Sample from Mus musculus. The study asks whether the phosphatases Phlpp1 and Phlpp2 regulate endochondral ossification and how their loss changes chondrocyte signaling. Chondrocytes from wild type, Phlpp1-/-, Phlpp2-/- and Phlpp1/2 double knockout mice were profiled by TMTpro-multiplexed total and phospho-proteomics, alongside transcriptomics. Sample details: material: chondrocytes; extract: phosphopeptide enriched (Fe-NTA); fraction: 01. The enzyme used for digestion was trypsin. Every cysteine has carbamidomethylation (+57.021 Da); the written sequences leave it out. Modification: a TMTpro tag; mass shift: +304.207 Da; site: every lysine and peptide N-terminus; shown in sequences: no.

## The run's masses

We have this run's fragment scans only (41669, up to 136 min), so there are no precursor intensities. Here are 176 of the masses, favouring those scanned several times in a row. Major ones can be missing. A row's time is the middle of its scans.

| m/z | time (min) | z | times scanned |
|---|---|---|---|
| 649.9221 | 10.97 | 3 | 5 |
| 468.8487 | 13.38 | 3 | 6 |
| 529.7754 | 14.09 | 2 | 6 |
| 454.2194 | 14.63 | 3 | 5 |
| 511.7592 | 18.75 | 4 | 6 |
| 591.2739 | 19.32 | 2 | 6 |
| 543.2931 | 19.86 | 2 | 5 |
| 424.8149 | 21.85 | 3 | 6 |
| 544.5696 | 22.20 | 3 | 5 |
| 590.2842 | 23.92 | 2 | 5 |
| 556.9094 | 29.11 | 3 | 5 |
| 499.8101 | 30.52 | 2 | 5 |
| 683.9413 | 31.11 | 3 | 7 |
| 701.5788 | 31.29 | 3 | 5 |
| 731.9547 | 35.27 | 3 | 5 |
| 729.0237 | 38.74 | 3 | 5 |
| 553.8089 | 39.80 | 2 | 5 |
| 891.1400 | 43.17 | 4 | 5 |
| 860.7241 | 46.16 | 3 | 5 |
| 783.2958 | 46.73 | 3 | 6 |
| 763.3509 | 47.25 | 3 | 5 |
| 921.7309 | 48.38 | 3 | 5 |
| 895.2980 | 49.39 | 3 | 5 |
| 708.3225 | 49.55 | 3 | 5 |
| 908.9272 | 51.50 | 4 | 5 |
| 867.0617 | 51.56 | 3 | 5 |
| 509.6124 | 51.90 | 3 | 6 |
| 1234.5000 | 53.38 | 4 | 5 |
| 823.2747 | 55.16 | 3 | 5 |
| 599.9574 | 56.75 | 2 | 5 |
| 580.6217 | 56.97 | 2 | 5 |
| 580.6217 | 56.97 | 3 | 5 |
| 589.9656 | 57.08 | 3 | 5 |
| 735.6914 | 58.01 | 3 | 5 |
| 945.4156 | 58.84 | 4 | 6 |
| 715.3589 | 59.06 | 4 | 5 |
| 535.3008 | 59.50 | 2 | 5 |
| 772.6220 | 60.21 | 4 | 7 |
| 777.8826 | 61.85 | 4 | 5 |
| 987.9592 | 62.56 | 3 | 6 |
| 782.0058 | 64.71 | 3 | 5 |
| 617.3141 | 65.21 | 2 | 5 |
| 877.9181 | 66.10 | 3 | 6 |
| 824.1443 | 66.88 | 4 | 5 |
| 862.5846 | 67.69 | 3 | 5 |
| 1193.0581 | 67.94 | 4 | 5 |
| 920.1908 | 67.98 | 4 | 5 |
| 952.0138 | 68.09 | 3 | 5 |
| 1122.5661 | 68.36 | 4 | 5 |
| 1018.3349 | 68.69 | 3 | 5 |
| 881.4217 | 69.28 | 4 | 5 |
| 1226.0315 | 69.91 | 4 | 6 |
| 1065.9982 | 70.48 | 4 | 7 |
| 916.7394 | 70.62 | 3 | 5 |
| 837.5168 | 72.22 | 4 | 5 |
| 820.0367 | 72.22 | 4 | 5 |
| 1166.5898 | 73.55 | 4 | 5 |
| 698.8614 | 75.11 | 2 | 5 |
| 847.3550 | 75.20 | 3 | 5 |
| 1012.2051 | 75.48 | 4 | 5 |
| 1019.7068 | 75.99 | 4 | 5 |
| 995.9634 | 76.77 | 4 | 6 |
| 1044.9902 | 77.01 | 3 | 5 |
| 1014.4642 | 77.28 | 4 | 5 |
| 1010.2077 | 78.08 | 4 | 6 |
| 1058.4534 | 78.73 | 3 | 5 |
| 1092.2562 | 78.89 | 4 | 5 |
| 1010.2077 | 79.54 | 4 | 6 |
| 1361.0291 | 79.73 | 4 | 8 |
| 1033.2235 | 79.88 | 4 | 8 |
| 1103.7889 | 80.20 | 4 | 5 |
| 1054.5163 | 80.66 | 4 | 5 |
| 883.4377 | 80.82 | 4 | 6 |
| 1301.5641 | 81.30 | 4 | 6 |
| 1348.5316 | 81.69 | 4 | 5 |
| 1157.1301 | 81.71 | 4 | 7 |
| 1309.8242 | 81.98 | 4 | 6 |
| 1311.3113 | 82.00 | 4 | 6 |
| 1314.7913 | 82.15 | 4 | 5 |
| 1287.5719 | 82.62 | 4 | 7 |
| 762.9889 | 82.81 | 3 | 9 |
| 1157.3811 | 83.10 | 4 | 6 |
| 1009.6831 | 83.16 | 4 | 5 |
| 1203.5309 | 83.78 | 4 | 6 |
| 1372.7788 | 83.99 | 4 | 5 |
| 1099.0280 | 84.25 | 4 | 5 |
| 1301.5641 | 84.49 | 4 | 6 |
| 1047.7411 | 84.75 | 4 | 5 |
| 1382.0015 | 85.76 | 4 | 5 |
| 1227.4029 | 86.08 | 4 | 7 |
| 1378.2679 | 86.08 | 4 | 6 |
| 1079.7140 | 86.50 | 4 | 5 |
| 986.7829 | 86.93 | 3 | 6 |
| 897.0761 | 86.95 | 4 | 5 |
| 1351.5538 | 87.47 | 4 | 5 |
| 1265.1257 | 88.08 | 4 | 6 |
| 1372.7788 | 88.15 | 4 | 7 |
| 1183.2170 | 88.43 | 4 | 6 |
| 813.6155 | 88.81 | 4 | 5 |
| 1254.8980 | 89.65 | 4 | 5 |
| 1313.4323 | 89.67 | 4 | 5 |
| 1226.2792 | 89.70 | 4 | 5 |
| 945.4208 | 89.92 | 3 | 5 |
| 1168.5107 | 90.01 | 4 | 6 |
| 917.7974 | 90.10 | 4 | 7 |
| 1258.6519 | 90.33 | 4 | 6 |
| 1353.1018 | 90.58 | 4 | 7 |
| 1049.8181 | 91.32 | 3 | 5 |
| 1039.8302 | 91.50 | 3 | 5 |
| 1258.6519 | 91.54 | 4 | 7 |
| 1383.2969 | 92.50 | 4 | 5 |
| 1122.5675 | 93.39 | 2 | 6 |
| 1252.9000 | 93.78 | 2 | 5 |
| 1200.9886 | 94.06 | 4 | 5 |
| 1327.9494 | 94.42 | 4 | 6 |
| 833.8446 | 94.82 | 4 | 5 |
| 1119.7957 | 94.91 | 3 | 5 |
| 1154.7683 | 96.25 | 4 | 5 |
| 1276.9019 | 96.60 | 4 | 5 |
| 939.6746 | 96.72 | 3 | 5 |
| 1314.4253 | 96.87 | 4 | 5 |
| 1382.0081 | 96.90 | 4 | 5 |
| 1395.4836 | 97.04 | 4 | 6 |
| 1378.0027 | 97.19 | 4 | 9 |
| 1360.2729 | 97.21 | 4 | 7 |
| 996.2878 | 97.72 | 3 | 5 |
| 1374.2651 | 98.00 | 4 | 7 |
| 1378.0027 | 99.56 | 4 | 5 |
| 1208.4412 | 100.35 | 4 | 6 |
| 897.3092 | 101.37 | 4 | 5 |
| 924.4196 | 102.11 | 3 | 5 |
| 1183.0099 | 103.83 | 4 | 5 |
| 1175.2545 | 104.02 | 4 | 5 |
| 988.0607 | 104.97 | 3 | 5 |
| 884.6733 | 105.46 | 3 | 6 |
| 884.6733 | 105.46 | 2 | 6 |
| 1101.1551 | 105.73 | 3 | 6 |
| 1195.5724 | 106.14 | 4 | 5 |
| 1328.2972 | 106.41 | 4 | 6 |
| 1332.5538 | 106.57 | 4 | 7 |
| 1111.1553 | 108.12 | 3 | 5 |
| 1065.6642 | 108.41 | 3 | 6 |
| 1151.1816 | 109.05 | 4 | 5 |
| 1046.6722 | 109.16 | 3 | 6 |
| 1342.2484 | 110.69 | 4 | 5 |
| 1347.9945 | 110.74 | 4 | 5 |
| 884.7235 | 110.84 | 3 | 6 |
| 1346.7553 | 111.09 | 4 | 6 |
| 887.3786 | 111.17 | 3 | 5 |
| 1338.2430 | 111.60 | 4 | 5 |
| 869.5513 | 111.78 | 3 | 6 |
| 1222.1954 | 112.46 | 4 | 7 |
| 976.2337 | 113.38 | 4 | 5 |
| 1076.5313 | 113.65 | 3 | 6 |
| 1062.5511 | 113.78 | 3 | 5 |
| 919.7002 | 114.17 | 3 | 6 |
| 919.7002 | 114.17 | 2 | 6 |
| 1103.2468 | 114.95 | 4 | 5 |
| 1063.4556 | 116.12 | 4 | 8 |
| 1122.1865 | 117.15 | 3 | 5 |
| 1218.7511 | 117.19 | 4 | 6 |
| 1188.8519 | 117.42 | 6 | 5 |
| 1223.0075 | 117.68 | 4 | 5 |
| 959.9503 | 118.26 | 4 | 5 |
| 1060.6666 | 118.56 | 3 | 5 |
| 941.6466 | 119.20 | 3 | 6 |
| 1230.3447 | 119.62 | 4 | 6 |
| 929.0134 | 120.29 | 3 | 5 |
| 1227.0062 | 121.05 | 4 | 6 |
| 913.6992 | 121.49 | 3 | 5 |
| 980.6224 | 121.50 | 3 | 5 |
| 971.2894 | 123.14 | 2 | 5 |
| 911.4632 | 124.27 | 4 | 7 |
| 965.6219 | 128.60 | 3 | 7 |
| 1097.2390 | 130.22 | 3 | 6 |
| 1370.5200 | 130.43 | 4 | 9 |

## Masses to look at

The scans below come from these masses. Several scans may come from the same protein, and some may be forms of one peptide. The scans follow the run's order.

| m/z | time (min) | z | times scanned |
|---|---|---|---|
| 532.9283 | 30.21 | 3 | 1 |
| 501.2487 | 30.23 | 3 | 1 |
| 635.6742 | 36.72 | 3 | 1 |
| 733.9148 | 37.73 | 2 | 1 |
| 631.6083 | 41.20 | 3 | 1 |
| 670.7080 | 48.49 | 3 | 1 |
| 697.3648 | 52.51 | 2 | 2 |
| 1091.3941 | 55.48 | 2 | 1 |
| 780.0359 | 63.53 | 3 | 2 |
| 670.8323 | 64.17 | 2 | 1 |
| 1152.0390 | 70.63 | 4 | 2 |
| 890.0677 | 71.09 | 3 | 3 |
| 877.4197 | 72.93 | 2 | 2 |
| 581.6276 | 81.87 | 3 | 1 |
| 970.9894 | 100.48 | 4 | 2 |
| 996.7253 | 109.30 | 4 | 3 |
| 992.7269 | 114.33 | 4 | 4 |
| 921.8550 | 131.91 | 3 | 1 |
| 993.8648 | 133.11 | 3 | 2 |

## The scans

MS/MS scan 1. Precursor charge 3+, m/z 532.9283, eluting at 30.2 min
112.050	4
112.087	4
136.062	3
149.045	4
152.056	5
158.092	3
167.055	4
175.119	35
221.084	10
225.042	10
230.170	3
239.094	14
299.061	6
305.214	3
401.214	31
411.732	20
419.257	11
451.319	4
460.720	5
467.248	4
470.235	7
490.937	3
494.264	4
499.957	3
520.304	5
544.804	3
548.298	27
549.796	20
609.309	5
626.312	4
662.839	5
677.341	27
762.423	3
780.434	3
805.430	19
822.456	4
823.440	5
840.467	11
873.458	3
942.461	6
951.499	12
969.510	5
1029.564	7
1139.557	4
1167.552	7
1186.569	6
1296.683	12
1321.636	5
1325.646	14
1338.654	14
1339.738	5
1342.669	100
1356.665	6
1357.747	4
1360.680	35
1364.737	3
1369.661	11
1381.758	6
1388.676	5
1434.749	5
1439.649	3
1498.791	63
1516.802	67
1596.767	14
Proposed peptide: NEEPVRS[Phospho]PER
Probability correct: 99%
Source protein: SWI/SNF complex subunit SMARCC1 (Smarcc1, P97496)
Fragment ions: imm. R-17 112.087 | y1-17 158.092 | y1 175.119 | whole tag 305.214 | y3 401.214 | y7-98^2 411.732 | b1 419.257 | y7^2 460.720 | y4-98 470.235 | a2 520.304 | b2 548.298 | b7-98^2 549.796 | b9-98^2 662.839 | b3 677.341 | y7-98 822.456 | b5 873.458 | y8-98 951.499 | b6 1029.564 | precursor 1596.767

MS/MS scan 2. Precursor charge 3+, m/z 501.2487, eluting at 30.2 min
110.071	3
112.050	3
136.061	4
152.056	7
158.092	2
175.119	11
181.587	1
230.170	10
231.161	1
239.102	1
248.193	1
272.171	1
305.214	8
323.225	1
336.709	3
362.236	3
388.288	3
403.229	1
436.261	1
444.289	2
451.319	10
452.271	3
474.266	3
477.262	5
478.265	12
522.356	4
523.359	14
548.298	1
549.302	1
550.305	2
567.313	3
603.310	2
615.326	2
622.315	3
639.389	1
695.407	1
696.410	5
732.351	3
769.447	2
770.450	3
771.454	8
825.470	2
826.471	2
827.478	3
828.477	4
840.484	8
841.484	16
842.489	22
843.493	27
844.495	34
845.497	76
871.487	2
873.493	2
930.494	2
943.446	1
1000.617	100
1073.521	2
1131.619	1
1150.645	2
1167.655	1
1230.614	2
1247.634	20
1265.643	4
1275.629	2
Proposed peptide: RQT[Phospho]EEAIDR
Probability correct: 90%
Source protein: Dermatan-sulfate epimerase (Dse, Q8BLI4)
Fragment ions: y1-17 158.092 | y1 175.119 | b1^2 231.161 | whole tag 305.214 | b3-98^2 336.709 | y3 403.229 | y4 474.266 | y5 603.310 | b8-98^2 615.326 | y6 732.351 | b5-98 930.494 | y8-98 943.446

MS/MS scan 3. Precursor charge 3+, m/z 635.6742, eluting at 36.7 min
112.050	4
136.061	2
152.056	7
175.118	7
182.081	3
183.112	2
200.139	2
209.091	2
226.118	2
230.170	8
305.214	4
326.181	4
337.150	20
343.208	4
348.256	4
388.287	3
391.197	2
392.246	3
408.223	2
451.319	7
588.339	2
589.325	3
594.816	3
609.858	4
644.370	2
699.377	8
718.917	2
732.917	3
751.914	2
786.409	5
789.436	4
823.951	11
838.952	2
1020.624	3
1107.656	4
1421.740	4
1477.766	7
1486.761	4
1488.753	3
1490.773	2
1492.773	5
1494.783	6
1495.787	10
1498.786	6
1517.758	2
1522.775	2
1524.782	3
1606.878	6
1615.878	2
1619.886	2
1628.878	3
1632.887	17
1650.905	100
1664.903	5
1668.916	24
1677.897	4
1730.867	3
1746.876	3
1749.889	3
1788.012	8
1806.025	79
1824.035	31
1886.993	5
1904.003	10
Proposed peptide: SQS[Phospho]KSPTGTPAR
Probability correct: 90%
Source protein: Transformer-2 protein homolog alpha (Tra2a, Q6PFR5)
Fragment ions: y1 175.118 | whole tag 305.214 | y3-17 326.181 | y3 343.208 | b1 392.246 | b3-98 589.325 | b5-18^2 594.816 | y9^2 609.858 | y10-98^2 644.370 | y7 699.377 | b9-98^2 732.917 | y8 786.409

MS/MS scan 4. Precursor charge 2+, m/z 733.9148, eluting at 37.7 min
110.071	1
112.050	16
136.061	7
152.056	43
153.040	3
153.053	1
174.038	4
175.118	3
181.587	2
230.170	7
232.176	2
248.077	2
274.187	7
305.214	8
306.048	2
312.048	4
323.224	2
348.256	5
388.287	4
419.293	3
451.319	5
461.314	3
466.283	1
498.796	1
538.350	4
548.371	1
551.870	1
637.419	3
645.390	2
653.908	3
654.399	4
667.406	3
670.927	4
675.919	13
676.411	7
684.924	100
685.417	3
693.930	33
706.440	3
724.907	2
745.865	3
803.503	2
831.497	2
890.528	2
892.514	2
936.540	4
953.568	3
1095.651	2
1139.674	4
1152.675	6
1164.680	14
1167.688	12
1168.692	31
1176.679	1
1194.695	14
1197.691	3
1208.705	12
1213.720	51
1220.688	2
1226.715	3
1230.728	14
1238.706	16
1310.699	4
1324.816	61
Proposed peptide: RTTS[Phospho]VSK
Probability correct: 45%
Alternative assignments: RT[Phospho]TSVSK, probability 15%; RTT[Phospho]SVSK, probability 15%
Source protein: Membrane-associated guanylate kinase, WW and PDZ domain-containing protein 3 (Magi3, Q9EQJ9), if the peptide is right
Fragment ions, assuming the first: whole tag 305.214 | y1 451.319 | b1 461.314 | y2 538.350 | y3 637.419 | b3-18 645.390 | precursor-98^2 684.924 | y4-98 706.440 | precursor-18^2 724.907 | b5-98 831.497

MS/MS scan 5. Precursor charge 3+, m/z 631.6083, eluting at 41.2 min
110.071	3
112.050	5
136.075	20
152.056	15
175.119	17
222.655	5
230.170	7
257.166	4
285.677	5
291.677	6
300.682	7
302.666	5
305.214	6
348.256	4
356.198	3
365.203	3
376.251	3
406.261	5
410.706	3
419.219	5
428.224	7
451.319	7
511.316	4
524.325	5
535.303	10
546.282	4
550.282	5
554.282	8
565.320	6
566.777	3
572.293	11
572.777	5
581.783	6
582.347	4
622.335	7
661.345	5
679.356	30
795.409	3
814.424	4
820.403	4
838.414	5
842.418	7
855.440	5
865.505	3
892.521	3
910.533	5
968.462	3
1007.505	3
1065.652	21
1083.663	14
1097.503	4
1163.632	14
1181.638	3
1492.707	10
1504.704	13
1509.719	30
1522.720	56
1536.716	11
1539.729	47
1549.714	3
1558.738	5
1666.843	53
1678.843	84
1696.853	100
Proposed peptide: TESGYGS[Phospho]ESS[Phospho]LRR
Probability correct: 85%
Alternative assignments: TESGYGS[Phospho]ES[Phospho]SLRR, probability 10%
Source protein: Ceramide transfer protein (Cert1, Q9EQG9)
Fragment ions, assuming the first: imm. Y 136.075 | y1 175.119 | y3^2 222.655 | y4-98^2 257.166 | y5-98^2 300.682 | whole tag 305.214 | y6-98^2 365.203 | b1 406.261 | b2 535.303 | b3 622.335 | b4-18 661.345 | b4 679.356 | a5 814.424 | b5 842.418 | b7-98 968.462 | b8-98 1097.503

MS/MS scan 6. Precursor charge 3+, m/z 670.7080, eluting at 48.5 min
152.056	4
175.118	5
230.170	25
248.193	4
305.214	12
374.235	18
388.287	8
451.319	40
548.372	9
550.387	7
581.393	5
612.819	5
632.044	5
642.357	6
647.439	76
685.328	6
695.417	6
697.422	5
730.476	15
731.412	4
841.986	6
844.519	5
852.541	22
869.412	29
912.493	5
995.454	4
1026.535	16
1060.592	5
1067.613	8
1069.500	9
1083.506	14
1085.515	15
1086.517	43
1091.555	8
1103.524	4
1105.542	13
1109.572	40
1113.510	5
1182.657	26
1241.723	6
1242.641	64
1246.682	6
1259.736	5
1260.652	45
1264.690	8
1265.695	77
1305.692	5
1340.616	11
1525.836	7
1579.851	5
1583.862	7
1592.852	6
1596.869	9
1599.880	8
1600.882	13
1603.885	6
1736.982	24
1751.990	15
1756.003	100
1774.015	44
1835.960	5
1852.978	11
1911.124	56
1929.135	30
Proposed peptide: KDSENT[Phospho]PVK
Probability correct: 99%
Source protein: SWI/SNF complex subunit SMARCC1 (Smarcc1, P97496)
Fragment ions: whole tag 305.214 | y1 451.319 | y2 550.387 | y3 647.439 | y4-98 730.476 | b8-98^2 731.412 | y5-98 844.519 | b2 852.541 | y7-98 1060.592 | b5 1182.657 | b6-98 1265.695

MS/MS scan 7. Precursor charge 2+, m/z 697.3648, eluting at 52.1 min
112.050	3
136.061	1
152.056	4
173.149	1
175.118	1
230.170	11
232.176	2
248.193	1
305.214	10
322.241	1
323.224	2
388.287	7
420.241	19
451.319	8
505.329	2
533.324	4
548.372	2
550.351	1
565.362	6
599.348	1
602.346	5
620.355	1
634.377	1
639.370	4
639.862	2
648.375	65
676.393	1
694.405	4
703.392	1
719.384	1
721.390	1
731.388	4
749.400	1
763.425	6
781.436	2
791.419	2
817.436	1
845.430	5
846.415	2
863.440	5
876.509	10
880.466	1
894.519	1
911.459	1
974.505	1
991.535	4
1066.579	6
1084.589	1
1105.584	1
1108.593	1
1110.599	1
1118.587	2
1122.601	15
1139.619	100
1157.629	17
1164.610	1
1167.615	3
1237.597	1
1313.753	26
Proposed peptide: DLS[Phospho]DAGK
Probability correct: 98%
Source protein: IQ motif and SEC7 domain-containing protein 2 (Iqsec2, Q5DU25)
Fragment ions: whole tag 305.214 | b1 420.241 | y1 451.319 | a2 505.329 | b2 533.324 | b3-98 602.346 | precursor-98^2 648.375 | y4-18 676.393 | y4 694.405 | y5-98 763.425 | b6-98 845.430 | y6-98 876.509

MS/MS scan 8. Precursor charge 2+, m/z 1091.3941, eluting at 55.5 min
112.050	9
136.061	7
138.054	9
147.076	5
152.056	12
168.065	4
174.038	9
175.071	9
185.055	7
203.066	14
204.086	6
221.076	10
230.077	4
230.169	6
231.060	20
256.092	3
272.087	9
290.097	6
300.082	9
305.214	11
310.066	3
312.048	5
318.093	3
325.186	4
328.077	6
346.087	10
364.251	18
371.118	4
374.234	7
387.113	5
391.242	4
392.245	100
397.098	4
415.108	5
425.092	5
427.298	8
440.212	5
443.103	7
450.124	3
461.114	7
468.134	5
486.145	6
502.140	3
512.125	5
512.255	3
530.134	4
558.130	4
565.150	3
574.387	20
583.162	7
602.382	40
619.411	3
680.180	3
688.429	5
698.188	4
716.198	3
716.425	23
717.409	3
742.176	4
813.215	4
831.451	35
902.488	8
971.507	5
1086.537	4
Proposed peptide: SPLNDAS[Phospho]DDDDDDDSSD
Probability correct: 75%
Alternative assignments: SPLNDASDDDDDDDSS[Phospho]D, probability 10%; SPLNDASDDDDDDDS[Phospho]SD, probability 5%
Source protein: Pleckstrin homology domain-containing family F member 2 (Plekhf2, Q91WB4)
Fragment ions, assuming the first: int(SS-28) 147.076 | int(SS) 175.071 | y2-18 203.066 | y2 221.076 | int(ND) 230.077 | int(DD) 231.060 | y3-18 290.097 | int(DDS-18) 300.082 | whole tag 305.214 | int(DDS) 318.093 | int(PLN) 325.186 | int(DDD) 346.087 | a1 364.251 | b1 392.245 | int(PLND) 440.212 | int(DDDD) 461.114 | a3 574.387 | b3 602.382 | a4 688.429 | b4 716.425 | b5 831.451 | b6 902.488 | b7-98 971.507 | b8-98 1086.537

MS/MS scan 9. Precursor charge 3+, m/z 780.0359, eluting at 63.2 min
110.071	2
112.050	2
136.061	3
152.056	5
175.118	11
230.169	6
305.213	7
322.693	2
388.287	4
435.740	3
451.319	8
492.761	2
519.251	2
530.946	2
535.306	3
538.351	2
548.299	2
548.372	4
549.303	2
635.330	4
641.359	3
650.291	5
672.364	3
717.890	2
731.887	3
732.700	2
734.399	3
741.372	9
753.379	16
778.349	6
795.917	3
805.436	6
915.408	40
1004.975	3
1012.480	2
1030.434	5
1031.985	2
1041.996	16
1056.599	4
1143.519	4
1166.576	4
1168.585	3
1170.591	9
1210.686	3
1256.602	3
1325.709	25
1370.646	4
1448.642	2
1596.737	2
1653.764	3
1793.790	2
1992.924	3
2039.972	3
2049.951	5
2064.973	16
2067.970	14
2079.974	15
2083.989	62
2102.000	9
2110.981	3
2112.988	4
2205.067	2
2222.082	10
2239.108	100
Proposed peptide: GS[Phospho]RGPENLLDHQMNTER
Probability correct: 99%
Source protein: Melanoma inhibitory activity protein 2 (Mia2, Q91ZV0)
Fragment ions: imm. H 110.071 | y1 175.118 | whole tag 305.213 | b4-98^2 322.693 | b6-98^2 435.740 | b7-98^2 492.761 | y4 519.251 | b8-98^2 549.303 | y5 650.291 | b11-98^2 731.887 | y6 778.349 | b12-98^2 795.917 | y7 915.408 | y8 1030.434 | y9 1143.519 | b9-98 1210.686 | y10 1256.602 | b10-98 1325.709 | y11 1370.646 | y13 1596.737 | y14 1653.764

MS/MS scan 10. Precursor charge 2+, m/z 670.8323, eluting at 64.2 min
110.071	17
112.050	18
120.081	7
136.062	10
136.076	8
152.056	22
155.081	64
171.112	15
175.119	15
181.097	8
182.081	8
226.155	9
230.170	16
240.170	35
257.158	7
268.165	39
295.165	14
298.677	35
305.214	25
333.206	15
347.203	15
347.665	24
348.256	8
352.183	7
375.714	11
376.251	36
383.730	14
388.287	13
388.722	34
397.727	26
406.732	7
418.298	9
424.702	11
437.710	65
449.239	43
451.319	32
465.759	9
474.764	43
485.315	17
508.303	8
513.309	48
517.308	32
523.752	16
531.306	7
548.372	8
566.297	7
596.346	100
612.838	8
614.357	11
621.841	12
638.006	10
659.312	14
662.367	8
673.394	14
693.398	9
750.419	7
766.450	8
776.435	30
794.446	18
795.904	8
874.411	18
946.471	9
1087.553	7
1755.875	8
Proposed peptide: AHT[Phospho]PTPGIY
Probability correct: 99%
Source protein: Transformer-2 protein homolog alpha (Tra2a, Q6PFR5)
Fragment ions: imm. H 110.071 | imm. Y 136.076 | int(PG) 155.081 | int(GI) 171.112 | y1 182.081 | int(PGI) 268.165 | y2 295.165 | whole tag 305.214 | b4-98^2 347.203 | a1 348.256 | y3 352.183 | b1 376.251 | b5-98^2 397.727 | b5-18^2 437.710 | y4 449.239 | b7-98^2 474.764 | a2 485.315 | b2 513.309 | b7^2 523.752 | b8-98^2 531.306 | b3-98 596.346 | precursor-98^2 621.841 | b4-98 693.398 | b5-98 794.446 | b5-18 874.411

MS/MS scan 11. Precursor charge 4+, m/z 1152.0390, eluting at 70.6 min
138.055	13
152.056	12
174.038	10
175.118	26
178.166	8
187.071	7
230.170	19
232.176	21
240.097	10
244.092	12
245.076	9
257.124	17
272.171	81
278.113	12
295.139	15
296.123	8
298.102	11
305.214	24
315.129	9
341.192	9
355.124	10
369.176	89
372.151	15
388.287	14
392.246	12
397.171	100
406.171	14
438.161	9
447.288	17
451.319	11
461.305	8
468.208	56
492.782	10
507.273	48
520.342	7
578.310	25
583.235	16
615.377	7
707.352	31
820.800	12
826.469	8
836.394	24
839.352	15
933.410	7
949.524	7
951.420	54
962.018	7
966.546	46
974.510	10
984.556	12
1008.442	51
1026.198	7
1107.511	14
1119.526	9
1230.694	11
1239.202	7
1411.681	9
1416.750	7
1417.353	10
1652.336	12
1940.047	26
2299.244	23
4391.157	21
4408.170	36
Proposed peptide: SDAEEDGVTGS[Phospho]QDEEDS[Phospho]KPKAEEDEILNRSPR
Probability correct: 30%
Alternative assignments: SDAEEDGVTGS[Phospho]QDEEDSKPKAEEDEILNRS[Phospho]PR, probability 25%; SDAEEDGVT[Phospho]GS[Phospho]QDEEDSKPKAEEDEILNRSPR, probability 10%; SDAEEDGVT[Phospho]GSQDEEDS[Phospho]KPKAEEDEILNRSPR, probability 10%
Source protein: Calnexin (Canx, P35564), if the peptide is right
Fragment ions, assuming the first: y1 175.118 | y2 272.171 | whole tag 305.214 | y3-18 341.192 | b1 392.246 | y8^2 492.782 | b2 507.273 | b3 578.310 | b4 707.352 | b5 836.394 | b6-18 933.410 | b6 951.420 | y8-18 966.546 | int(PKAEED) 974.510 | y8 984.556 | b7 1008.442 | b8 1107.511 | y12-17 1411.681 | y19-98^2 1416.750 | y14-18 1940.047

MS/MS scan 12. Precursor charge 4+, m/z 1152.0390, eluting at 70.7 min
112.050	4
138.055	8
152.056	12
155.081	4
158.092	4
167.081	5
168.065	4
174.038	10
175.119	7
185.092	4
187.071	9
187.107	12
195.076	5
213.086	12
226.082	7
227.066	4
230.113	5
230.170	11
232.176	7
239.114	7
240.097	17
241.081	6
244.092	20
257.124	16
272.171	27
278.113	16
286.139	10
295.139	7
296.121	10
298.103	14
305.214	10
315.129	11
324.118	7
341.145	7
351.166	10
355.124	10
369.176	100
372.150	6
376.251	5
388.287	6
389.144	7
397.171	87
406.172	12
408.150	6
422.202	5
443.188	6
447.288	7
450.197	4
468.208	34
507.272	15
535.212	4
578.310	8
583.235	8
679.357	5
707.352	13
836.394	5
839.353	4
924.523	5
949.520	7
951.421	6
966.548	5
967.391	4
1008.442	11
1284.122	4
Proposed peptide: SDAEEDGVTGS[Phospho]QDEEDSKPKAEEDEILNRS[Phospho]PR
Probability correct: 35%
Alternative assignments: SDAEEDGVTGSQDEEDS[Phospho]KPKAEEDEILNRS[Phospho]PR, probability 30%; SDAEEDGVT[Phospho]GSQDEEDSKPKAEEDEILNRS[Phospho]PR, probability 20%
Source protein: Calnexin (Canx, P35564)
Fragment ions, assuming the first: y1-17 158.092 | y1 175.119 | y2 272.171 | whole tag 305.214 | b2 507.272 | b3 578.310 | a4 679.357 | b4 707.352 | b5 836.394 | b6 951.421 | y8-98 966.548 | b7 1008.442

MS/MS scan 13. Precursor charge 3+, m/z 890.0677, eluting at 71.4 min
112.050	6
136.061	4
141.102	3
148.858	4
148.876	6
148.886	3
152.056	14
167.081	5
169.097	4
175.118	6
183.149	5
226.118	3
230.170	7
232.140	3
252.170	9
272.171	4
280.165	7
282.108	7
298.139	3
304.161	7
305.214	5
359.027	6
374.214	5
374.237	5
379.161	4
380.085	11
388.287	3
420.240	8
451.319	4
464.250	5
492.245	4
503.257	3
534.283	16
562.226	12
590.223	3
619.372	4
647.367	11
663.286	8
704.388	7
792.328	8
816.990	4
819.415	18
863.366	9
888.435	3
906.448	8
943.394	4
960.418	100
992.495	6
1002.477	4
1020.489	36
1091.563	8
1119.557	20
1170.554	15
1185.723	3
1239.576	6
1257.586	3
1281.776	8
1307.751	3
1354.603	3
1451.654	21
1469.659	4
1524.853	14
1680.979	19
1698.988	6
Proposed peptide: DNLGN[Deamidated]S[Phospho]NVPDSPIPAECEAAGR
Probability correct: 90%
Source protein: Melanoma inhibitory activity protein 2 (Mia2, Q91ZV0)
Fragment ions: int(PA-28) 141.102 | int(PA) 169.097 | y1 175.118 | y2 232.140 | int(PAE) 298.139 | whole tag 305.214 | y4 374.214 | b1 420.240 | y5 503.257 | b2 534.283 | a3 619.372 | b3 647.367 | y6 663.286 | b4 704.388 | y7 792.328 | b5 819.415 | y8 863.366 | b6-98 888.435 | y9-17 943.394 | y9 960.418 | b7-98 1002.477 | y11 1170.554 | y12-18 1239.576 | y12 1257.586 | y13-18 1354.603 | y14-18 1451.654 | y14 1469.659

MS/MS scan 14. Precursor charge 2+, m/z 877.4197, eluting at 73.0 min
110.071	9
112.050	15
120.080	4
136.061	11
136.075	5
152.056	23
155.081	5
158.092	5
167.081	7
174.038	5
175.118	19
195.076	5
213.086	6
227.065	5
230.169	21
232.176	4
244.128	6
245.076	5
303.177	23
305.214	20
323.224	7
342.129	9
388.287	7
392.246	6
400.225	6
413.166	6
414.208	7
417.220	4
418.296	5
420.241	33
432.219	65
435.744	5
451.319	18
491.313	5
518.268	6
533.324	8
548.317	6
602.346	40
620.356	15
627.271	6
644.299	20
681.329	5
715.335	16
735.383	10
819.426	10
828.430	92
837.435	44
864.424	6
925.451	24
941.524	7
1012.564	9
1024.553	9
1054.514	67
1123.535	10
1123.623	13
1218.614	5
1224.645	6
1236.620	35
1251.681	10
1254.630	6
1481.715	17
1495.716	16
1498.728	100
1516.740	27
Proposed peptide: DLS[Phospho]PELAPDEGAR
Probability correct: 99%
Source protein: Bromo adjacent homology domain-containing 1 protein (Bahd1, Q497V6)
Fragment ions: y1-17 158.092 | y1 175.118 | int(PD) 213.086 | int(DE-18) 227.065 | int(DE) 245.076 | y3 303.177 | whole tag 305.214 | int(PDE) 342.129 | a1 392.246 | int(APDE) 413.166 | y4-18 414.208 | b1 420.241 | y4 432.219 | b2 533.324 | b3-98 602.346 | y6-17 627.271 | y6 644.299 | y7 715.335 | b6-98 941.524 | b7-98 1012.564 | y10 1054.514 | y11-98 1123.535 | b9-98 1224.645 | y12-98 1236.620

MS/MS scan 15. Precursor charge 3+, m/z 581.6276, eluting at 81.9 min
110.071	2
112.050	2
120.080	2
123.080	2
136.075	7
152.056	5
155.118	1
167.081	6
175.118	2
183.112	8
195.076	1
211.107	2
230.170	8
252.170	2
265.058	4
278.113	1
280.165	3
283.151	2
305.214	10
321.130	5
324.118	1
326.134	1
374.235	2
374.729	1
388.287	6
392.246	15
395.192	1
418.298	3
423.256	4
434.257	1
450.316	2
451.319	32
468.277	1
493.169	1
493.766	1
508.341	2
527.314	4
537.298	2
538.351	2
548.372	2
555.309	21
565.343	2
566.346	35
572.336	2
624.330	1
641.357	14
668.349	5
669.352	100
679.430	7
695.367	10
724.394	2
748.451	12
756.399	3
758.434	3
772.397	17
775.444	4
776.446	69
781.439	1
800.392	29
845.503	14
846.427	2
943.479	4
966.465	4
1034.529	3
Proposed peptide: SYNMPS[Phospho]LDK
Probability correct: 99%
Source protein: Melanoma inhibitory activity protein 2 (Mia2, Q91ZV0)
Fragment ions: imm. Y 136.075 | int(PS[Phospho]) 265.058 | int(YN) 278.113 | whole tag 305.214 | y4-98^2 374.729 | b1 392.246 | y5-98^2 423.256 | y1 451.319 | int(PS[Phospho]LD) 493.169 | a2 527.314 | b2-18 537.298 | b2 555.309 | y2 566.346 | a3 641.357 | b3 669.352 | y3 679.430 | y4-98 748.451 | a4 772.397 | b4 800.392 | y5-98 845.503 | y4 846.427 | y5 943.479 | b6-98 966.465

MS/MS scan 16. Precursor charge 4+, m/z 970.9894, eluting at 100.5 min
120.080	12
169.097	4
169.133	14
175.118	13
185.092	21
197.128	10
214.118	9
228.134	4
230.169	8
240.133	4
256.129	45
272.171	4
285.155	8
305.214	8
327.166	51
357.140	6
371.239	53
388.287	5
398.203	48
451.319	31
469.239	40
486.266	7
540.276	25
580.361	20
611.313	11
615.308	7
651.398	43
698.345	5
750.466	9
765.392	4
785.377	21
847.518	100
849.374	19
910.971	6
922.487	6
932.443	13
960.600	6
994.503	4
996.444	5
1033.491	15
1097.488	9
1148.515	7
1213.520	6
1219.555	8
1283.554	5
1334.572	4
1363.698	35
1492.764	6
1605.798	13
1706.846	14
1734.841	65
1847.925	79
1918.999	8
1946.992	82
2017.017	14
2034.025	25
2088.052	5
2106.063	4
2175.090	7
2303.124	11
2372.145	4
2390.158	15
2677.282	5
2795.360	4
Proposed peptide: TTEELDRVDQNELVS[Phospho]ASESQTGFLPVAEK
Probability correct: 75%
Alternative assignments: TTEELDRVDQNELVSAS[Phospho]ESQTGFLPVAEK, probability 10%; TTEELDRVDQNELVSASES[Phospho]QTGFLPVAEK, probability 5%; TTEELDRVDQNELVSASESQT[Phospho]GFLPVAEK, probability 5%
Source protein: High affinity cationic amino acid transporter 1 (Slc7a1, Q09143)
Fragment ions, assuming the first: imm. F 120.080 | int(PV-28) 169.133 | int(PV) 197.128 | whole tag 305.214 | y1 451.319 | y2 580.361 | y3 651.398 | y4 750.466 | b4 765.392 | y5 847.518 | y6 960.600 | b9 1363.698 | b11 1605.798 | a12 1706.846 | b12 1734.841 | b13 1847.925 | a14 1918.999 | b14 1946.992 | b18-98 2303.124 | y19-18 2372.145 | y19 2390.158

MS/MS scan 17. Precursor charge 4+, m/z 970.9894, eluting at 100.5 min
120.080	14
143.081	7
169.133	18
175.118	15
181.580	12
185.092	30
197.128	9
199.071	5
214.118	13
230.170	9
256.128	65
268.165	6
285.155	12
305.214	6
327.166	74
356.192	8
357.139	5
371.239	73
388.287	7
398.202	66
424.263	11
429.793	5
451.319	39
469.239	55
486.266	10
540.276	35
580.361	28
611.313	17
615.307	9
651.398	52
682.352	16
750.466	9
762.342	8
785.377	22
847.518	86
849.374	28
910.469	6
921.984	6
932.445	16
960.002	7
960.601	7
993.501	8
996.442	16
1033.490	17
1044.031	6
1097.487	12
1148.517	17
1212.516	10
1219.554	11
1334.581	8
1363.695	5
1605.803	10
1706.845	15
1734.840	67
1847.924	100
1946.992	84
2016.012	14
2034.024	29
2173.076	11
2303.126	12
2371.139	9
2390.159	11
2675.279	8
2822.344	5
Proposed peptide: TTEELDRVDQNELVS[Phospho]ASESQTGFLPVAEK
Probability correct: 98%
Source protein: High affinity cationic amino acid transporter 1 (Slc7a1, Q09143)
Fragment ions: imm. F 120.080 | int(PV-28) 169.133 | int(PV) 197.128 | int(PVA) 268.165 | whole tag 305.214 | y5^2 424.263 | y1 451.319 | y2 580.361 | y3 651.398 | b9^2 682.352 | y4 750.466 | y5 847.518 | y6 960.601 | b6 993.501 | b16-98^2 1044.031 | b9 1363.695 | b11 1605.803 | a12 1706.845 | b12 1734.840 | b13 1847.924 | b14 1946.992 | b15-98 2016.012 | b18-98 2303.126 | y19 2390.159

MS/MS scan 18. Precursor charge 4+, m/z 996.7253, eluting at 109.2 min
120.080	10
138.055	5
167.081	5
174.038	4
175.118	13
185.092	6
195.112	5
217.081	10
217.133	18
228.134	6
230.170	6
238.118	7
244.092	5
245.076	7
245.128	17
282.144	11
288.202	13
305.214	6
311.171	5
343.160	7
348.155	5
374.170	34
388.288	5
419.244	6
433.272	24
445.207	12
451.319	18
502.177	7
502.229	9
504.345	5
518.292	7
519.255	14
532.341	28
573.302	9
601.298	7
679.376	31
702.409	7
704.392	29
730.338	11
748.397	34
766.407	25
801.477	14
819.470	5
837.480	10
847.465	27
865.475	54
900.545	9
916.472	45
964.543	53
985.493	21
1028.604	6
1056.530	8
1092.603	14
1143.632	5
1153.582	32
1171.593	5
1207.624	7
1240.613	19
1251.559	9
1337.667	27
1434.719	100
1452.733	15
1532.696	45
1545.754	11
Proposed peptide: QVM[Oxidation]SVVQDEESGLPFEAGVEPPSPAS[Phospho]PDSVTELR
Probability correct: 99%
Source protein: Protein Niban 2 (Niban2, Q8R1F1)
Fragment ions: imm. F 120.080 | int(PS-18) 167.081 | y1 175.118 | int(PS) 185.092 | int(PP) 195.112 | int(ES) 217.081 | int(PF-28) 217.133 | int(VQ) 228.134 | int(QD) 244.092 | int(DE) 245.076 | int(PF) 245.128 | int(PPS) 282.144 | y2 288.202 | whole tag 305.214 | int(VQD) 343.160 | int(FEA) 348.155 | int(PFE) 374.170 | b1 433.272 | int(PFEA) 445.207 | int(QDEE) 502.177 | int(PFEAG) 502.229 | a2 504.345 | y4 518.292 | b2 532.341 | int(PFEAGV) 601.298 | b3 679.376 | b4-64 702.409 | y6 704.392 | b4-18 748.397 | b4 766.407 | b5-64 801.477 | a5 837.480 | b5-18 847.465 | b5 865.475 | b6-64 900.545 | y8 916.472 | b6 964.543 | y9-98 985.493 | b7-64 1028.604 | y10-98 1056.530 | b7 1092.603 | b8-64 1143.632 | y11-98 1153.582 | b8 1207.624 | y12-98 1240.613 | y11 1251.559 | y13-98 1337.667 | y14-98 1434.719 | y14 1532.696

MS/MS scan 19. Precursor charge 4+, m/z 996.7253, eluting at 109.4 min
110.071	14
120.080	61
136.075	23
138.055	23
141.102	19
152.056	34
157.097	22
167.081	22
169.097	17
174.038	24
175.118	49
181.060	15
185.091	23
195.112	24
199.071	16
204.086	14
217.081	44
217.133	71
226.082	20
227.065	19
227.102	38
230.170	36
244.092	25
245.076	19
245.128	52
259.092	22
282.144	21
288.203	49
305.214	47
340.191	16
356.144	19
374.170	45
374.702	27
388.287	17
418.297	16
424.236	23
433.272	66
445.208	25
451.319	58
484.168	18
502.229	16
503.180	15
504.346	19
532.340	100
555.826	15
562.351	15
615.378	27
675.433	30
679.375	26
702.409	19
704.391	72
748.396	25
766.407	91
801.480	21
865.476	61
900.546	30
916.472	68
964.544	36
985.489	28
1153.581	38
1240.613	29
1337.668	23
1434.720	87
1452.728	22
The same precursor as scan 18 and at about the same time. Recurring here: that scan's b3, b4, b5, b6, y1, y2, y6 and y8.
Proposed peptide: QVM[Oxidation]SVVQDEESGLPFEAGVEPPSPAS[Phospho]PDSVTELR
Probability correct: 90%
Source protein: Protein Niban 2 (Niban2, Q8R1F1)
Fragment ions: imm. F 120.080 | int(PA-28) 141.102 | int(GV) 157.097 | int(PS-18) 167.081 | int(PA) 169.097 | y1 175.118 | int(PS) 185.091 | int(PP) 195.112 | int(ES-18) 199.071 | int(ES) 217.081 | int(PF-28) 217.133 | int(DE-18) 227.065 | int(EP) 227.102 | int(QD) 244.092 | int(DE) 245.076 | int(PF) 245.128 | int(EE) 259.092 | int(PPS) 282.144 | y2 288.203 | whole tag 305.214 | int(PFE) 374.170 | b1 433.272 | int(PFEA) 445.208 | int(PFEAG) 502.229 | a2 504.346 | b2 532.340 | b3-64 615.378 | b3 679.375 | b4-64 702.409 | y6 704.391 | b4-18 748.396 | b4 766.407 | b5-64 801.480 | b5 865.476 | b6-64 900.546 | y8 916.472 | b6 964.544 | y9-98 985.489 | y11-98 1153.581 | y12-98 1240.613 | y13-98 1337.668 | y14-98 1434.720

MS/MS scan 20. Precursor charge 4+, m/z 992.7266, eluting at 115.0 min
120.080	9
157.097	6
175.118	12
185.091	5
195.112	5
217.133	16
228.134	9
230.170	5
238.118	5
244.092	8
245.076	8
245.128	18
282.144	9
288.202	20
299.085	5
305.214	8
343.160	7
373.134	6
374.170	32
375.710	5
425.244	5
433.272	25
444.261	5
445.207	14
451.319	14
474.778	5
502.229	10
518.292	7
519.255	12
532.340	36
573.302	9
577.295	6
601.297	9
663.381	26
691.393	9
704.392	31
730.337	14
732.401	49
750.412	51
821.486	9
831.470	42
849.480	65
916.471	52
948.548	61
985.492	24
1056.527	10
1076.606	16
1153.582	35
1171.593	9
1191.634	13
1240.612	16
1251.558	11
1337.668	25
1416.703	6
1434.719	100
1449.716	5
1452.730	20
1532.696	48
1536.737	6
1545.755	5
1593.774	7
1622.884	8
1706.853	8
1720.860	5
Against scan 18, this peptide measures about 15.99 Da lighter. Recurring here: scan 18's b2, y1, y2, y4, y6, y8, y11 and y14. Moved by the same mass: scan 18's b3 to 663.381, b4 to 750.412, b5 to 849.480, b6 to 948.548, b7 to 1076.606.
Proposed peptide: QVMSVVQDEESGLPFEAGVEPPSPAS[Phospho]PDSVTELR
Probability correct: 99%
Source protein: Protein Niban 2 (Niban2, Q8R1F1)
Fragment ions: imm. F 120.080 | int(GV) 157.097 | y1 175.118 | int(PS) 185.091 | int(PP) 195.112 | int(PF-28) 217.133 | int(VQ) 228.134 | int(QD) 244.092 | int(DE) 245.076 | int(PF) 245.128 | int(PPS) 282.144 | y2 288.202 | whole tag 305.214 | int(VQD) 343.160 | int(QDE) 373.134 | int(PFE) 374.170 | b1 433.272 | int(PFEA) 445.207 | int(PFEAG) 502.229 | y4 518.292 | b2 532.340 | y11-98^2 577.295 | int(PFEAGV) 601.297 | b3 663.381 | y6 704.392 | b4-18 732.401 | b4 750.412 | a5 821.486 | b5-18 831.470 | b5 849.480 | y8 916.471 | b6 948.548 | y9-98 985.492 | y10-98 1056.527 | b7 1076.606 | y11-98 1153.582 | b8 1191.634 | y12-98 1240.612 | y11 1251.558 | y13-98 1337.668 | y14-98 1434.719 | b10 1449.716 | y14 1532.696 | b11 1536.737 | b12 1593.774 | b13 1706.853

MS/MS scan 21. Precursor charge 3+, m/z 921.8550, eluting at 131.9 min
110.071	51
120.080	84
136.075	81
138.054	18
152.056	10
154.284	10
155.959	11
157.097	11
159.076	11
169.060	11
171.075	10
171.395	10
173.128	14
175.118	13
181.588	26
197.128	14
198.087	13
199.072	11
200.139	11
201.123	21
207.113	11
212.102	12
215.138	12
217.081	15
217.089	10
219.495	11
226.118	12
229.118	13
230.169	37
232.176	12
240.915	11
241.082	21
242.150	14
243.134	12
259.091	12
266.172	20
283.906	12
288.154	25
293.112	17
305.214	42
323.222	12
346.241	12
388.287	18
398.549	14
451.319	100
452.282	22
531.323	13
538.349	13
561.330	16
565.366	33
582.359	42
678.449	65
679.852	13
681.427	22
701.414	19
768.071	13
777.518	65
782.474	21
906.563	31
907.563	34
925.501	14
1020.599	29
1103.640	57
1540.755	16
Proposed peptide: FILVENTYEEVVLQTVMK
Probability correct: 99%
Source protein: Protein Niban 2 (Niban2, Q8R1F1)
Fragment ions: imm. F 120.080 | imm. Y 136.075 | int(TV-28) 173.128 | int(TV) 201.123 | int(VE) 229.118 | int(EE-18) 241.082 | int(LQ) 242.150 | int(EE) 259.091 | int(YE) 293.112 | whole tag 305.214 | y1 451.319 | b1 452.282 | b2 565.366 | y2 582.359 | b3 678.449 | y3 681.427 | b4 777.518 | y4 782.474 | b5 906.563 | b5 M+1 907.563 | b6 1020.599 | b7-18 1103.640

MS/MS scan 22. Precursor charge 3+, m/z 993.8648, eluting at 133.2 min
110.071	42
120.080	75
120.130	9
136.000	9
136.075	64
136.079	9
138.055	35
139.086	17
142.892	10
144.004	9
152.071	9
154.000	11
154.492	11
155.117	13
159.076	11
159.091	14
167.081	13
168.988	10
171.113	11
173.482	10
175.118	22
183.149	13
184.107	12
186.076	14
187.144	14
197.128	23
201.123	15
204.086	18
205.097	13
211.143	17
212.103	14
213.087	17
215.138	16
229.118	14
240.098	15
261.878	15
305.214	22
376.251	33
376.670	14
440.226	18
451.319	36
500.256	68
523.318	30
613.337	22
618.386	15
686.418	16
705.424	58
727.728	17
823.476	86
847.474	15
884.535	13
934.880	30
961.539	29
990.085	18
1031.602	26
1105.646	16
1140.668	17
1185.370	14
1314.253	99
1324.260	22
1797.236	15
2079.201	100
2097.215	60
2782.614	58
Proposed peptide: AFLS[Phospho]PPTLLEGPLRLS[Phospho]PLLPGGGGR
Probability correct: 90%
Source protein: Melanoma inhibitory activity protein 2 (Mia2, Q91ZV0)
Fragment ions: imm. F 120.080 | y1 175.118 | int(PGG) 212.103 | whole tag 305.214 | b1 376.251 | y6 500.256 | b2 523.318 | y7 613.337 | b3-18 618.386 | y14-98^2 686.418 | b4-98 705.424 | y9 823.476 | y21-98 2079.201

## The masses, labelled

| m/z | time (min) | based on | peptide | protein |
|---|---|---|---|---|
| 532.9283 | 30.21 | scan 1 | NEEPVRS[Phospho]PER | Smarcc1 |
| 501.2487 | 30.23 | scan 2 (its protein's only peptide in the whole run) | RQT[Phospho]EEAIDR | Dse (rests on one peptide) |
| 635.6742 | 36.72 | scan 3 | SQS[Phospho]KSPTGTPAR | Tra2a |
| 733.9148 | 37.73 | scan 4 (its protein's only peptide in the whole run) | RTTS[Phospho]VSK (only a guess) | Magi3, if the peptide is right (rests on one peptide) |
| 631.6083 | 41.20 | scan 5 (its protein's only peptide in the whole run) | TESGYGS[Phospho]ESS[Phospho]LRR (site uncertain) | Cert1 (rests on one peptide) |
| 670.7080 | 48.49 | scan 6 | KDSENT[Phospho]PVK | Smarcc1 |
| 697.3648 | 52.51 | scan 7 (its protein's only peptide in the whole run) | DLS[Phospho]DAGK | Iqsec2 (rests on one peptide) |
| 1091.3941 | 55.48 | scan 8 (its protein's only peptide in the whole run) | SPLNDAS[Phospho]DDDDDDDSSD (site uncertain) | Plekhf2 (rests on one peptide) |
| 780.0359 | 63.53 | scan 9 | GS[Phospho]RGPENLLDHQMNTER | Mia2 |
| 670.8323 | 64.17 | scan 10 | AHT[Phospho]PTPGIY | Tra2a |
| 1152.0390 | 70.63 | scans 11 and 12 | SDAEEDGVTGS[Phospho]QDEEDSKPKAEEDEILNRS[Phospho]PR (site uncertain) | Canx |
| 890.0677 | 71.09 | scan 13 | DNLGN[Deamidated]S[Phospho]NVPDSPIPAECEAAGR | Mia2 |
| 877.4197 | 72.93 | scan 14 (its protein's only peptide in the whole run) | DLS[Phospho]PELAPDEGAR | Bahd1 (rests on one peptide) |
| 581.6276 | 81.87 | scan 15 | SYNMPS[Phospho]LDK | Mia2 |
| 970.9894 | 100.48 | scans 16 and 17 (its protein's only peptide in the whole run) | TTEELDRVDQNELVS[Phospho]ASESQTGFLPVAEK | Slc7a1 (rests on one peptide) |
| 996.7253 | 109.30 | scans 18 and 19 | QVM[Oxidation]SVVQDEESGLPFEAGVEPPSPAS[Phospho]PDSVTELR | Niban2 |
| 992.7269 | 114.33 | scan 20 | QVMSVVQDEESGLPFEAGVEPPSPAS[Phospho]PDSVTELR | Niban2 |
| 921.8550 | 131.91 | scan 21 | FILVENTYEEVVLQTVMK | Niban2 |
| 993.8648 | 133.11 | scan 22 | AFLS[Phospho]PPTLLEGPLRLS[Phospho]PLLPGGGGR | Mia2 |

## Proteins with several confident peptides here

- Scans 1 and 6: 2 peptides of SWI/SNF complex subunit SMARCC1 (Smarcc1, P97496). These scans cover residues 303-312 and 392-400 of its 1104 residues.
- Scans 3 and 10: 2 peptides of Transformer-2 protein homolog alpha (Tra2a, Q6PFR5). These scans cover residues 16-27 and 198-206 of its 281 residues.
- Scans 9, 13, 15 and 22: 4 peptides of Melanoma inhibitory activity protein 2 (Mia2, Q91ZV0). These scans cover residues 1128-1169, 1235-1243 and 1261-1282 of its 1396 residues.
- Scans 18, 19, 20 and 21: 2 peptides of Protein Niban 2 (Niban2, Q8R1F1). These scans cover residues 530-547 and 625-658 of its 749 residues.